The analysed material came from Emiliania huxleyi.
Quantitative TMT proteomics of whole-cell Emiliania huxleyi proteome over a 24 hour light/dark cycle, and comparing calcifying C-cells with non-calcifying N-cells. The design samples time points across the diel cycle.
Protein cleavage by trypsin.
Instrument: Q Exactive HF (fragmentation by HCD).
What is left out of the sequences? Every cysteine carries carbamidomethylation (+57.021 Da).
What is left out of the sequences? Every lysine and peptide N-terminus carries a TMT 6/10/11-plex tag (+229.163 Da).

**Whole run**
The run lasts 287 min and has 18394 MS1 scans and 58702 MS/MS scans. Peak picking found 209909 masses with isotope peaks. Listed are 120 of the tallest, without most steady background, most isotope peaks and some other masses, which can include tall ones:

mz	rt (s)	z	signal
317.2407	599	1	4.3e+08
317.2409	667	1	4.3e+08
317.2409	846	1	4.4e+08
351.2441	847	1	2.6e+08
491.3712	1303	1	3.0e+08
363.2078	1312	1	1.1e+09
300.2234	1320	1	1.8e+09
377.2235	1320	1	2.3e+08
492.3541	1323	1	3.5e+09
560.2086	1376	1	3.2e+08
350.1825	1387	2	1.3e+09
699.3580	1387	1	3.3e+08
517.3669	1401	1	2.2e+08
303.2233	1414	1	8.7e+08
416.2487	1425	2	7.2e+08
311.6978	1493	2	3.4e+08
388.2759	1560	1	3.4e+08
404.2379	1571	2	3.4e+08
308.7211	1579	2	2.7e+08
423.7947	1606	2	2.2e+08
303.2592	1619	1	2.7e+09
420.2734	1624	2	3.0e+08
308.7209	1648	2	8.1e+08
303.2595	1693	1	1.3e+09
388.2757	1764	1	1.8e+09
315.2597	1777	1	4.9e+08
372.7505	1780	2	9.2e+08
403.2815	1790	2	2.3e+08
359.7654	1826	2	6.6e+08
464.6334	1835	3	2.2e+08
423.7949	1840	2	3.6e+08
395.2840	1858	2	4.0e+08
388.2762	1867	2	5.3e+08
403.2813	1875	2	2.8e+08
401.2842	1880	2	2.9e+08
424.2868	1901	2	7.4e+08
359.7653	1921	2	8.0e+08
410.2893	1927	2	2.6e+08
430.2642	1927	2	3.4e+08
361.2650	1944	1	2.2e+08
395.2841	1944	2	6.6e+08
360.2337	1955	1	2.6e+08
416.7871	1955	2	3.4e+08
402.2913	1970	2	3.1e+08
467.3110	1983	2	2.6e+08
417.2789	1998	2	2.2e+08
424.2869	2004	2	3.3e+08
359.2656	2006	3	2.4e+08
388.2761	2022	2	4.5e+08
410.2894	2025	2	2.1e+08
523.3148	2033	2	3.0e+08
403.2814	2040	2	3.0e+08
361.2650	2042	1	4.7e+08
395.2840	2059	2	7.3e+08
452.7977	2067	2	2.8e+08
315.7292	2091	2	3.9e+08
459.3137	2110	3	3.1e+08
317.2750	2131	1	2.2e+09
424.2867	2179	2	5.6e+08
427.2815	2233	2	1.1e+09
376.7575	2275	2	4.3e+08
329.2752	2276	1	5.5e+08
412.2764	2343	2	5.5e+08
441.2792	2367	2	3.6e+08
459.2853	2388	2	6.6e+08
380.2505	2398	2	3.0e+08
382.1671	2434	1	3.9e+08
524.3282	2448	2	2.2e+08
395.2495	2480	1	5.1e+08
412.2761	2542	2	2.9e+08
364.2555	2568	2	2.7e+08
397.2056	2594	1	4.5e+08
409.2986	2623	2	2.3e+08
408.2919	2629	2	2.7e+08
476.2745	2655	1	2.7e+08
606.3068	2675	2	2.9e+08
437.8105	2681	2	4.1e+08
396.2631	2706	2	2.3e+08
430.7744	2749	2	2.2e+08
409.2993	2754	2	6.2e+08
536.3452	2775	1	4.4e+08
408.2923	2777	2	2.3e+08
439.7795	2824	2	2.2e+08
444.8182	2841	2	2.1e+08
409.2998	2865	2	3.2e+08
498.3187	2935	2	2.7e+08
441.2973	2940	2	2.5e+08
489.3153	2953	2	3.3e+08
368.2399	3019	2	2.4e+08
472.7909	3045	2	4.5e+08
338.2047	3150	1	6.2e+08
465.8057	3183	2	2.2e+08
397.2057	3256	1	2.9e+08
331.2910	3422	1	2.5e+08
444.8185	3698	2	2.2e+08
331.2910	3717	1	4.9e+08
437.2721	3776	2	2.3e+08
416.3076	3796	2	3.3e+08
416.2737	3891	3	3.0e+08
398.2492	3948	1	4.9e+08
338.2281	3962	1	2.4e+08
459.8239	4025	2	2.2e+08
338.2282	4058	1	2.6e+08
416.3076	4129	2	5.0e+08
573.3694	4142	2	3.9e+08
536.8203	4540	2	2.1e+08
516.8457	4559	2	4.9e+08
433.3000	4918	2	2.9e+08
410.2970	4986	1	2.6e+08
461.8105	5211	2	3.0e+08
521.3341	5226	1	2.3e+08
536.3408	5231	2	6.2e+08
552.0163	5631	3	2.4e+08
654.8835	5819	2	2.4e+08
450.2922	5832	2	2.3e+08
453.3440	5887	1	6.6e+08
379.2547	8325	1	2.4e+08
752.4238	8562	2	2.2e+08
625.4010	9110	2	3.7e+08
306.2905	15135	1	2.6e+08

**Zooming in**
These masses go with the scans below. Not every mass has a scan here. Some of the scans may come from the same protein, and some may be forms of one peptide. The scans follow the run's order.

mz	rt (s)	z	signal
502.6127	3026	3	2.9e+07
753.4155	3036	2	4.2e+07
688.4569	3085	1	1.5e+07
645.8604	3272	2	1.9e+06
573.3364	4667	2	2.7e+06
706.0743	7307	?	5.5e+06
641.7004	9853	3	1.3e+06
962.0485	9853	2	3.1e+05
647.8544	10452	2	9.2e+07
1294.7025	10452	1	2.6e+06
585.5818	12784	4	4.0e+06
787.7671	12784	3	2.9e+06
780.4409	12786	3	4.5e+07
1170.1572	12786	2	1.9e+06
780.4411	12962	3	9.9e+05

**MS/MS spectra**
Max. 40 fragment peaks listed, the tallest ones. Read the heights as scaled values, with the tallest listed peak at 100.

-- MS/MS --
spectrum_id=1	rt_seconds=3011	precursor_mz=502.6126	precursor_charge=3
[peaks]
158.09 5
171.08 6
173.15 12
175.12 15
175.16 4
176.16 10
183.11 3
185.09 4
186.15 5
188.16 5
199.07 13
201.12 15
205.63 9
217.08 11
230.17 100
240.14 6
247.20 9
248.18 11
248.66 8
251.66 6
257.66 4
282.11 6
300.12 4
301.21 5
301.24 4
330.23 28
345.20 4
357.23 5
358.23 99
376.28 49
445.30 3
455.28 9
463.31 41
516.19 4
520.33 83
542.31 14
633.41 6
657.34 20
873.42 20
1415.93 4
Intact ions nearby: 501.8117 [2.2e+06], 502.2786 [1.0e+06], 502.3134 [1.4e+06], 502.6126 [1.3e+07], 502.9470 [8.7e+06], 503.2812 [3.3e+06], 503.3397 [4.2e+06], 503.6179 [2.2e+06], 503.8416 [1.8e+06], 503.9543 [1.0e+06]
Best candidate: QPSDTDLGSK
Match probability: 99%
Fragment ions: {"int. PS": 185.09, "int. DT-H2O": 199.07, "int. DT": 217.08, "tag ion": 230.17, "y3-H2O^2": 251.66, "int. PSD-H2O": 282.11, "int. PSD": 300.12, "a1": 330.23, "b1": 358.23, "y1": 376.28, "y2-H2O": 445.30, "b2": 455.28, "y2": 463.31, "int. PSDTD": 516.19, "y3": 520.33, "b3": 542.31, "y4": 633.41, "b4": 657.34, "b6": 873.42}

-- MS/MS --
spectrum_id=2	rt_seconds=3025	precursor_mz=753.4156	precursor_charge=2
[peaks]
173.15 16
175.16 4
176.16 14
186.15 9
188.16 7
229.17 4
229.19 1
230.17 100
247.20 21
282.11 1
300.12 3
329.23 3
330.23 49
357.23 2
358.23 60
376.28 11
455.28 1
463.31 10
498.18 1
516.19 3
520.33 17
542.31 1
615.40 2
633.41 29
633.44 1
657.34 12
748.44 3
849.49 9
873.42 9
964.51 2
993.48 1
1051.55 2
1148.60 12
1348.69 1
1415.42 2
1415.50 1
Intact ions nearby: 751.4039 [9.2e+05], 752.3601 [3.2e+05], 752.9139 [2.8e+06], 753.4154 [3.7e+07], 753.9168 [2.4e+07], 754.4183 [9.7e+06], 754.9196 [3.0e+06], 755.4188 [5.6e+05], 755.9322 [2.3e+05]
Same neutral mass as scan 1, at another charge and at about the same time. Shared peaks include that scan's b2, b3, b4, b6, y1, y2, y3 and y4.
Best candidate: QPSDTDLGSK
Match probability: 99%
Fragment ions: {"tag ion": 230.17, "int. PSD-H2O": 282.11, "int. PSD": 300.12, "a1": 330.23, "b1": 358.23, "y1": 376.28, "b2": 455.28, "y2": 463.31, "int. PSDTD": 516.19, "y3": 520.33, "b3": 542.31, "y4-H2O": 615.40, "y4": 633.41, "b4": 657.34, "y5": 748.44, "y6": 849.49, "b6": 873.42, "y7": 964.51, "y8": 1051.55, "y9": 1148.60}

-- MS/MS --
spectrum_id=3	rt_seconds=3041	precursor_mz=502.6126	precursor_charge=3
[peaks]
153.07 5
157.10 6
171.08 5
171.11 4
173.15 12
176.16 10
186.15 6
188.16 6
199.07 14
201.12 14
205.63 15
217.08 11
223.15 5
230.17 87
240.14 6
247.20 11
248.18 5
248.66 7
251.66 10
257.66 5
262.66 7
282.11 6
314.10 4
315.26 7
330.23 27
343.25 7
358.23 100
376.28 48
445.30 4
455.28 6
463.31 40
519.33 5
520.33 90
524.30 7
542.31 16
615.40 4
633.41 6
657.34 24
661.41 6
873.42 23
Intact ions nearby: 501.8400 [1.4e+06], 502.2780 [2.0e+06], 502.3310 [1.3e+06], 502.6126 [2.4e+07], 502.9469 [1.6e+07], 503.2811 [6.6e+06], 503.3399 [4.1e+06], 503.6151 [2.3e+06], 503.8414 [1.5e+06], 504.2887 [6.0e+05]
The same precursor as scan 1. Recurring here: that scan's b2, b3, b4, b6, y1, y2, y3 and y4.
Best candidate: QPSDTDLGSK
Match probability: 99%
Fragment ions: {"int. LG": 171.11, "int. DT-H2O": 199.07, "int. DT": 217.08, "y2-H2O^2": 223.15, "tag ion": 230.17, "y3-H2O^2": 251.66, "a1": 330.23, "b1": 358.23, "y1": 376.28, "y2-H2O": 445.30, "b2": 455.28, "y2": 463.31, "y3": 520.33, "b3-H2O": 524.30, "b3": 542.31, "y4-H2O": 615.40, "y4": 633.41, "b4": 657.34, "b6": 873.42}

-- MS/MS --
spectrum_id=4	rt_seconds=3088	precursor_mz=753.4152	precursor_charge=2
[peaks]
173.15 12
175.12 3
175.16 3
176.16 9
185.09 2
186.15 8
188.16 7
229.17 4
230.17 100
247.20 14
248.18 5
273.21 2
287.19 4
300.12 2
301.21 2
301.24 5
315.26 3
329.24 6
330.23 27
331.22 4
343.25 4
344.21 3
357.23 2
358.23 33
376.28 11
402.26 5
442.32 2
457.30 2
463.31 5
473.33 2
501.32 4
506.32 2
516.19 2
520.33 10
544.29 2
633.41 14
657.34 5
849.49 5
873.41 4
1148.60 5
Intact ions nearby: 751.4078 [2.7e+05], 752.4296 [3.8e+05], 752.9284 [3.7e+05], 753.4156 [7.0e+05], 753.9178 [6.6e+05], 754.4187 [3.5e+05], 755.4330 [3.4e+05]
The same neutral mass as scan 1, in a different charge state. Shared peaks include that scan's b1, b4, b6, y1, y2, y3 and y4.
Best candidate: QPSDTDLGSK
Match probability: 99%
Fragment ions: {"tag ion": 230.17, "int. PSD": 300.12, "a1": 330.23, "b1": 358.23, "y1": 376.28, "y2": 463.31, "int. PSDTD": 516.19, "y3": 520.33, "y4": 633.41, "b4": 657.34, "y6": 849.49, "b6": 873.41, "y9": 1148.60}

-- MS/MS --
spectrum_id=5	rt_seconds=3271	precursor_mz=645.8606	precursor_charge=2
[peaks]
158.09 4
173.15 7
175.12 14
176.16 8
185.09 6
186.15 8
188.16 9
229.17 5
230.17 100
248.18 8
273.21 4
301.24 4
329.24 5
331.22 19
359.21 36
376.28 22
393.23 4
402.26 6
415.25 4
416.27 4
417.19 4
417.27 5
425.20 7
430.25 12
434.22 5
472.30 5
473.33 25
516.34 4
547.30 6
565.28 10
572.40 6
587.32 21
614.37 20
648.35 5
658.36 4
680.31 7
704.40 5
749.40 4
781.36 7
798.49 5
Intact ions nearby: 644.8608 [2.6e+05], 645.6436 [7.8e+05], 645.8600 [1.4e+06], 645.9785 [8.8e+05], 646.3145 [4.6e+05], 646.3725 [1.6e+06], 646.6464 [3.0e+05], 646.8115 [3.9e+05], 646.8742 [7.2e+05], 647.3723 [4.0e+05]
Best candidate: ELDACPK
Match probability: 99%
Fragment ions: {"tag ion": 230.17, "a1": 331.22, "b1": 359.21, "y1": 376.28, "b2": 472.30, "y2": 473.33, "b3": 587.32, "b4": 658.36, "y4": 704.40}

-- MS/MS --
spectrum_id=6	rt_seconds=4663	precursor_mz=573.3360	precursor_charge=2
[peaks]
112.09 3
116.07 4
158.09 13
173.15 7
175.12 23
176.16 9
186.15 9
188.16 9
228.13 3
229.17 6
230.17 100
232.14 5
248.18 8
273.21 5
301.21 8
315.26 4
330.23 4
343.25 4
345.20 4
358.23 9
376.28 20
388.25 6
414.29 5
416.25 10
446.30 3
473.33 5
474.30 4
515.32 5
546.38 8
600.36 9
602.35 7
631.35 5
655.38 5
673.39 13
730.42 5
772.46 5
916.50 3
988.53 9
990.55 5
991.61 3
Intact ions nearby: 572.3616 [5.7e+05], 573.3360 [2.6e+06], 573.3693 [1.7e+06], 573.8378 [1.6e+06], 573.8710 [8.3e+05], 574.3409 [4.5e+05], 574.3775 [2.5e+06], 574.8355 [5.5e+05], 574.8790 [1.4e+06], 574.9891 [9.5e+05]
Best candidate: WVSAVQAR
Match probability: 90%
Fragment ions: {"imm(R-NH3)": 112.09, "y1-NH3": 158.09, "y1": 175.12, "tag ion": 230.17, "a1": 388.25, "b1": 416.25, "b2": 515.32, "b3": 602.35, "y6": 631.35, "b4-H2O": 655.38, "b4": 673.39, "y7": 730.42, "b5": 772.46}

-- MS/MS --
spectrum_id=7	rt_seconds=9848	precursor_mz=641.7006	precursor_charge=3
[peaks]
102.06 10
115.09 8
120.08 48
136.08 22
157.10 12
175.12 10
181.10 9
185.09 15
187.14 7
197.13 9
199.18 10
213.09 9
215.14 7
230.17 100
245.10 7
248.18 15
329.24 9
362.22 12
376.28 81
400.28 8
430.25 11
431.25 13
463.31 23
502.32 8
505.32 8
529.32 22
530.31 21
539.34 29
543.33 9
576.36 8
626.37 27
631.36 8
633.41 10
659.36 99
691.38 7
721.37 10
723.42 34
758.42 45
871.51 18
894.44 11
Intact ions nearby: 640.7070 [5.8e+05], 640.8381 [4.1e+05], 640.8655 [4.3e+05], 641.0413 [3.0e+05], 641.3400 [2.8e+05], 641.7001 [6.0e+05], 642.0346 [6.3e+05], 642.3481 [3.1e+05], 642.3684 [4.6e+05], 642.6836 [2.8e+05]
Best candidate: GSGVEVLITDPSYK
Match probability: 99%
Fragment ions: {"imm(E)": 102.06, "imm(Y)": 136.08, "int. GV": 157.10, "int. PS": 185.09, "int. IT-CO": 187.14, "int. IT-H2O": 197.13, "int. DP": 213.09, "int. IT": 215.14, "tag ion": 230.17, "y4^2": 362.22, "y1": 376.28, "b3": 431.25, "a4": 502.32, "b4": 530.31, "y2": 539.34, "y3": 626.37, "a5": 631.36, "b5": 659.36, "y4": 723.42, "b6": 758.42, "b7": 871.51}

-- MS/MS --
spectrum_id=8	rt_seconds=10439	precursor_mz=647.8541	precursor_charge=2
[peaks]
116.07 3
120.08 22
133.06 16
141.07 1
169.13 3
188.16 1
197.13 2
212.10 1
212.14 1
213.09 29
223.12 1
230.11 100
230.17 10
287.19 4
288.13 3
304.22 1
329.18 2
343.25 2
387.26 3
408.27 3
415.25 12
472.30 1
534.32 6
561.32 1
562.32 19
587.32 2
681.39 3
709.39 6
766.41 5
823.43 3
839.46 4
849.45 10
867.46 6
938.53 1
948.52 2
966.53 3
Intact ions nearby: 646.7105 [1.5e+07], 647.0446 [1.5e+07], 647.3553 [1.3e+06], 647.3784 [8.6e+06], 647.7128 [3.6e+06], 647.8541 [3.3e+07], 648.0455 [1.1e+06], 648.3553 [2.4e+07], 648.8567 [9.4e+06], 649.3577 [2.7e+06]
Best candidate: GQFFGTVVPN
Match probability: 99%
Fragment ions: {"imm(F)": 120.08, "y1": 133.06, "int. VP-CO": 169.13, "int. VP": 197.13, "y2-H2O": 212.10, "y2-NH3": 213.09, "y2": 230.11, "tag ion": 230.17, "b1": 287.19, "y3": 329.18, "a2": 387.26, "b2": 415.25, "a3": 534.32, "b3": 562.32, "a4": 681.39, "b4": 709.39, "b5": 766.41, "a6": 839.46, "b6-H2O": 849.45, "b6": 867.46, "a7": 938.53, "b7-H2O": 948.52, "b7": 966.53}

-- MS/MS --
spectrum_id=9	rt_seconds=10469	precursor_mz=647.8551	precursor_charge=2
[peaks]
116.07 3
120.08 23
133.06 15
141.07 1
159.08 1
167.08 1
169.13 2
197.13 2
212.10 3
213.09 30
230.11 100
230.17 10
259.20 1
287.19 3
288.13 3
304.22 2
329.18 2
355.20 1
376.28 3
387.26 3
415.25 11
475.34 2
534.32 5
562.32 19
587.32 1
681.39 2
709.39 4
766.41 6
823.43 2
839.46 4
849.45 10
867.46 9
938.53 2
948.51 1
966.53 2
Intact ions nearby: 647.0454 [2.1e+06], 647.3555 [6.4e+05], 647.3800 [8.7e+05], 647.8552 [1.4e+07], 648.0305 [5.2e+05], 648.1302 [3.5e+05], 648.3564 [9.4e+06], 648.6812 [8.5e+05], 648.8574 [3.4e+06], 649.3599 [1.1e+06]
Same precursor as scan 8. Recurring here: scan 8's b3, b4, b5, b6, b7, y1, y2 and y3.
Best candidate: GQFFGTVVPN
Match probability: 99%
Fragment ions: {"imm(F)": 120.08, "y1": 133.06, "int. GT-H2O": 141.07, "int. GT": 159.08, "int. VP-CO": 169.13, "int. VP": 197.13, "y2-H2O": 212.10, "y2-NH3": 213.09, "y2": 230.11, "tag ion": 230.17, "a1": 259.20, "b1": 287.19, "y3": 329.18, "a2": 387.26, "b2": 415.25, "a3": 534.32, "b3": 562.32, "a4": 681.39, "b4": 709.39, "b5": 766.41, "a6": 839.46, "b6-H2O": 849.45, "b6": 867.46, "a7": 938.53, "b7-H2O": 948.51, "b7": 966.53}

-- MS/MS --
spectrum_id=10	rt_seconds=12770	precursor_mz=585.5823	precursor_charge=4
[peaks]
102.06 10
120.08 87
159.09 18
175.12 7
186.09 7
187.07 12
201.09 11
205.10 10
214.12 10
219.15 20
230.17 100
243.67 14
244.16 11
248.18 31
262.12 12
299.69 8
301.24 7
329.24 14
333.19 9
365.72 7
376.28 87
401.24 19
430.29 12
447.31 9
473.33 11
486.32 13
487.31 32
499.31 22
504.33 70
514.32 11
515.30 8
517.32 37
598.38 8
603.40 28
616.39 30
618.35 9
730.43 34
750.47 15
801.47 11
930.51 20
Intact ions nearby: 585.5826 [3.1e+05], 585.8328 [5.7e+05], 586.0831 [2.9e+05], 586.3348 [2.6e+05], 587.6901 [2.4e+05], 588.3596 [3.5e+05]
Best candidate: VTSVNAELGEFGGVFVQK
Match probability: 99%
Fragment ions: {"imm(E)": 102.06, "imm(F)": 120.08, "int. NA": 186.09, "int. GE": 187.07, "int. AE": 201.09, "int. FG": 205.10, "int. VN": 214.12, "tag ion": 230.17, "y2-NH3^2": 244.16, "int. FGG": 262.12, "a1": 301.24, "b1": 329.24, "y1": 376.28, "b2": 430.29, "y2-H2O": 486.32, "y2-NH3": 487.31, "b3-H2O": 499.31, "y2": 504.33, "b3": 517.32, "b4-H2O": 598.38, "y3": 603.40, "b4": 616.39, "b5": 730.43, "y4": 750.47, "b6": 801.47, "b7": 930.51}

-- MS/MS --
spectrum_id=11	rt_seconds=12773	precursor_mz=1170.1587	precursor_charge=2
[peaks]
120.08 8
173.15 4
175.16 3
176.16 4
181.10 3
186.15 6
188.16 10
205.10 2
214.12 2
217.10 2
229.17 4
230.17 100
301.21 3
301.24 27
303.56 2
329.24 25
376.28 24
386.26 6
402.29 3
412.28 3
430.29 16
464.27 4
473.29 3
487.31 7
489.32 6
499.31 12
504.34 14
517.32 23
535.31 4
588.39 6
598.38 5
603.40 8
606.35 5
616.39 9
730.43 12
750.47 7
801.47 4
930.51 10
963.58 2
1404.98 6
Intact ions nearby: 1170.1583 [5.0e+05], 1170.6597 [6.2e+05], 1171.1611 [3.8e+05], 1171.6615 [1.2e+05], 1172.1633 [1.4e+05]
The same neutral mass as scan 10, at another charge and at about the same time. Shared peaks include that scan's b4, b5, b6, b7, y1, y2, y3 and y4.
Best candidate: VTSVNAELGEFGGVFVQK
Match probability: 99%
Fragment ions: {"imm(F)": 120.08, "int. FG": 205.10, "int. VN": 214.12, "tag ion": 230.17, "a1": 301.24, "b1": 329.24, "y1": 376.28, "a2": 402.29, "b2-H2O": 412.28, "b2": 430.29, "y2-NH3": 487.31, "a3": 489.32, "b3-H2O": 499.31, "y2": 504.34, "b3": 517.32, "a4": 588.39, "b4-H2O": 598.38, "y3": 603.40, "b4": 616.39, "b5": 730.43, "y4": 750.47, "b6": 801.47, "b7": 930.51, "y7": 963.58}

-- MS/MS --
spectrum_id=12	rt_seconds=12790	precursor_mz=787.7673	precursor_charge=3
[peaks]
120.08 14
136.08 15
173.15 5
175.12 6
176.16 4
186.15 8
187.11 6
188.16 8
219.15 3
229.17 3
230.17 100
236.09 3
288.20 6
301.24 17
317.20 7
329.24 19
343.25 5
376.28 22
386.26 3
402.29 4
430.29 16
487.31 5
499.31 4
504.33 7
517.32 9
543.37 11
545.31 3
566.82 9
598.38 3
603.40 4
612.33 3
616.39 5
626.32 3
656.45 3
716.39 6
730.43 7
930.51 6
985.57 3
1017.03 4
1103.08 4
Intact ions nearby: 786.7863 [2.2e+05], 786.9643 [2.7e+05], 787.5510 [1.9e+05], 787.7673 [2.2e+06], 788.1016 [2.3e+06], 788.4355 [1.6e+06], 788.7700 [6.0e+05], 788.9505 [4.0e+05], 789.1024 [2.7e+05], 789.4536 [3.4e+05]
Best candidate: none found

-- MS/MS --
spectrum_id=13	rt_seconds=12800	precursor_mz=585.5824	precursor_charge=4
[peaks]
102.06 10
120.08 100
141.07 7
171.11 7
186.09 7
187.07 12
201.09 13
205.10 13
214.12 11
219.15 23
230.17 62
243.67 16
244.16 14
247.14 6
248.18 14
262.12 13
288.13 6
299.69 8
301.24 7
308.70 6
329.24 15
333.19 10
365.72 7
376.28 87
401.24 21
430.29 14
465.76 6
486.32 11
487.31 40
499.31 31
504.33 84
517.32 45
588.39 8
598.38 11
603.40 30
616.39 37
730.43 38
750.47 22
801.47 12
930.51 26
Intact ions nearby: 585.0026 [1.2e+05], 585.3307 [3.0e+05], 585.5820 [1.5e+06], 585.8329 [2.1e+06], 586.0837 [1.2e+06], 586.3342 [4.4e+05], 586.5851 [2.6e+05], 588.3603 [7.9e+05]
Same precursor as scan 10. Recurring here: scan 10's b4, b5, b6, b7, y1, y2, y3 and y4.
Best candidate: VTSVNAELGEFGGVFVQK
Match probability: 99%
Fragment ions: {"imm(E)": 102.06, "imm(F)": 120.08, "int. LG": 171.11, "int. NA": 186.09, "int. GE": 187.07, "int. AE": 201.09, "int. FG": 205.10, "int. VN": 214.12, "int. VF-CO": 219.15, "tag ion": 230.17, "y2-NH3^2": 244.16, "int. VF": 247.14, "int. FGG": 262.12, "a1": 301.24, "b1": 329.24, "y1": 376.28, "b2": 430.29, "y2-H2O": 486.32, "y2-NH3": 487.31, "b3-H2O": 499.31, "y2": 504.33, "b3": 517.32, "a4": 588.39, "b4-H2O": 598.38, "y3": 603.40, "b4": 616.39, "b5": 730.43, "y4": 750.47, "b6": 801.47, "b7": 930.51}

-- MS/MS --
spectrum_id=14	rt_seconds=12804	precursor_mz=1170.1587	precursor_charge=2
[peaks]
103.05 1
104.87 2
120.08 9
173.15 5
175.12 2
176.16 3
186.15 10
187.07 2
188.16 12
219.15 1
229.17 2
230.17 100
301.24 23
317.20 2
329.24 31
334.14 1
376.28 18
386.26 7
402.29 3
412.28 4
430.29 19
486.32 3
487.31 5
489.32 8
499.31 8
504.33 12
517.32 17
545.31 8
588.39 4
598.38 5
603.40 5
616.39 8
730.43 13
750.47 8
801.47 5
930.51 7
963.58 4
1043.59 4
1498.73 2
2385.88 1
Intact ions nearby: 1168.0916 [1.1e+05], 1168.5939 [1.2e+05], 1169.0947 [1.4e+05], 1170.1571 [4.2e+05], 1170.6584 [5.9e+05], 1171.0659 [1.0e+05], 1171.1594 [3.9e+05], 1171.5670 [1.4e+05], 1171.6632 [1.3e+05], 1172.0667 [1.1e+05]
The same precursor as scan 11. Recurring here: scan 11's b5, b6, b7, y1, y2, y3, y4 and y7.
Best candidate: VTSVNAELGEFGGVFVQK
Match probability: 99%
Fragment ions: {"imm(F)": 120.08, "int. GE": 187.07, "tag ion": 230.17, "a1": 301.24, "b1": 329.24, "int. GEF": 334.14, "y1": 376.28, "a2": 402.29, "b2-H2O": 412.28, "b2": 430.29, "y2-H2O": 486.32, "y2-NH3": 487.31, "a3": 489.32, "b3-H2O": 499.31, "y2": 504.33, "b3": 517.32, "a4": 588.39, "b4-H2O": 598.38, "y3": 603.40, "b4": 616.39, "b5": 730.43, "y4": 750.47, "b6": 801.47, "b7": 930.51, "y7": 963.58, "b8": 1043.59}

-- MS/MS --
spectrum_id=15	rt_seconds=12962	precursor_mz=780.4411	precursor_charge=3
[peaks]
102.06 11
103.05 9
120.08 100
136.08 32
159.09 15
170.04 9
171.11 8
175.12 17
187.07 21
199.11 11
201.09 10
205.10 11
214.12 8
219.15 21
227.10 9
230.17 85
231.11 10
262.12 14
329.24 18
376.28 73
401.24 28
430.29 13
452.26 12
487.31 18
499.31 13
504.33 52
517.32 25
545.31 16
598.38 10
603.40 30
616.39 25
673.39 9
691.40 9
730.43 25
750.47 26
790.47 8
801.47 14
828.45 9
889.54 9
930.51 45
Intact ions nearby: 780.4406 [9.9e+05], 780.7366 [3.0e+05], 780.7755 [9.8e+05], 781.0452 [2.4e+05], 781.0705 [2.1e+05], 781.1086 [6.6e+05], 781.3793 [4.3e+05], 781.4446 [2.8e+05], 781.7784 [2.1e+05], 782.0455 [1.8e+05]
The same neutral mass as scan 13, at another charge, but 3 min later. Recurring here: scan 13's b4, b5, b6, b7, y1, y2, y3 and y4.
Best candidate: VTSVNAELGEFGGVFVQK
Match probability: 99%
Fragment ions: {"imm(E)": 102.06, "imm(F)": 120.08, "int. LG": 171.11, "int. GE": 187.07, "int. AE": 201.09, "int. FG": 205.10, "int. VN": 214.12, "tag ion": 230.17, "int. FGG": 262.12, "b1": 329.24, "y1": 376.28, "b2": 430.29, "y2-NH3": 487.31, "b3-H2O": 499.31, "y2": 504.33, "b3": 517.32, "b4-H2O": 598.38, "y3": 603.40, "b4": 616.39, "b5": 730.43, "y4": 750.47, "b6": 801.47, "y6-NH3": 889.54, "b7": 930.51}

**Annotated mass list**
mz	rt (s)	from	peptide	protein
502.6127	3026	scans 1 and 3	QPSDTDLGSK	Oxygen-evolving enhancer protein 1 of photosystem II (R1D369)
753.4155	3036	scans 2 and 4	QPSDTDLGSK	Oxygen-evolving enhancer protein 1 of photosystem II (R1D369)
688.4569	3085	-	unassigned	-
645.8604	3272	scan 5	ELDACPK	Uncharacterized protein (R1F2F9)
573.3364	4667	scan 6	WVSAVQAR	Uncharacterized protein (R1F2F9)
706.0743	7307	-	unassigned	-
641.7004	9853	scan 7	GSGVEVLITDPSYK	Uncharacterized protein (R1F2F9)
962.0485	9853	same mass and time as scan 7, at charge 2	GSGVEVLITDPSYK	Uncharacterized protein (R1F2F9)
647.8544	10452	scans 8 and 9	GQFFGTVVPN	Oxygen-evolving enhancer protein 1 of photosystem II (R1D369)
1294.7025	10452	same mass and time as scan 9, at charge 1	GQFFGTVVPN	Oxygen-evolving enhancer protein 1 of photosystem II (R1D369)
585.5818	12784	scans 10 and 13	VTSVNAELGEFGGVFVQK	Oxygen-evolving enhancer protein 1 of photosystem II (R1D369)
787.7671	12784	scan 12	unassigned	-
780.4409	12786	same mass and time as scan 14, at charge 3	VTSVNAELGEFGGVFVQK	Oxygen-evolving enhancer protein 1 of photosystem II (R1D369)
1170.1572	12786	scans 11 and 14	VTSVNAELGEFGGVFVQK	Oxygen-evolving enhancer protein 1 of photosystem II (R1D369)
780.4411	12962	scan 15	VTSVNAELGEFGGVFVQK	Oxygen-evolving enhancer protein 1 of photosystem II (R1D369)

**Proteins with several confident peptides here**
- Scans 1, 2, 3, 4, 8, 9, 10, 11, 13, 14 and 15: 3 peptides of Oxygen-evolving enhancer protein 1 of photosystem II (PSBO_2, R1D369). These scans cover residues 269-296 and 305-314 of its 314 residues.
- Scans 5, 6 and 7: 3 peptides of Uncharacterized protein (EMIHUDRAFT_215696, R1F2F9). These scans cover residues 65-85 and 160-167 of its 226 residues.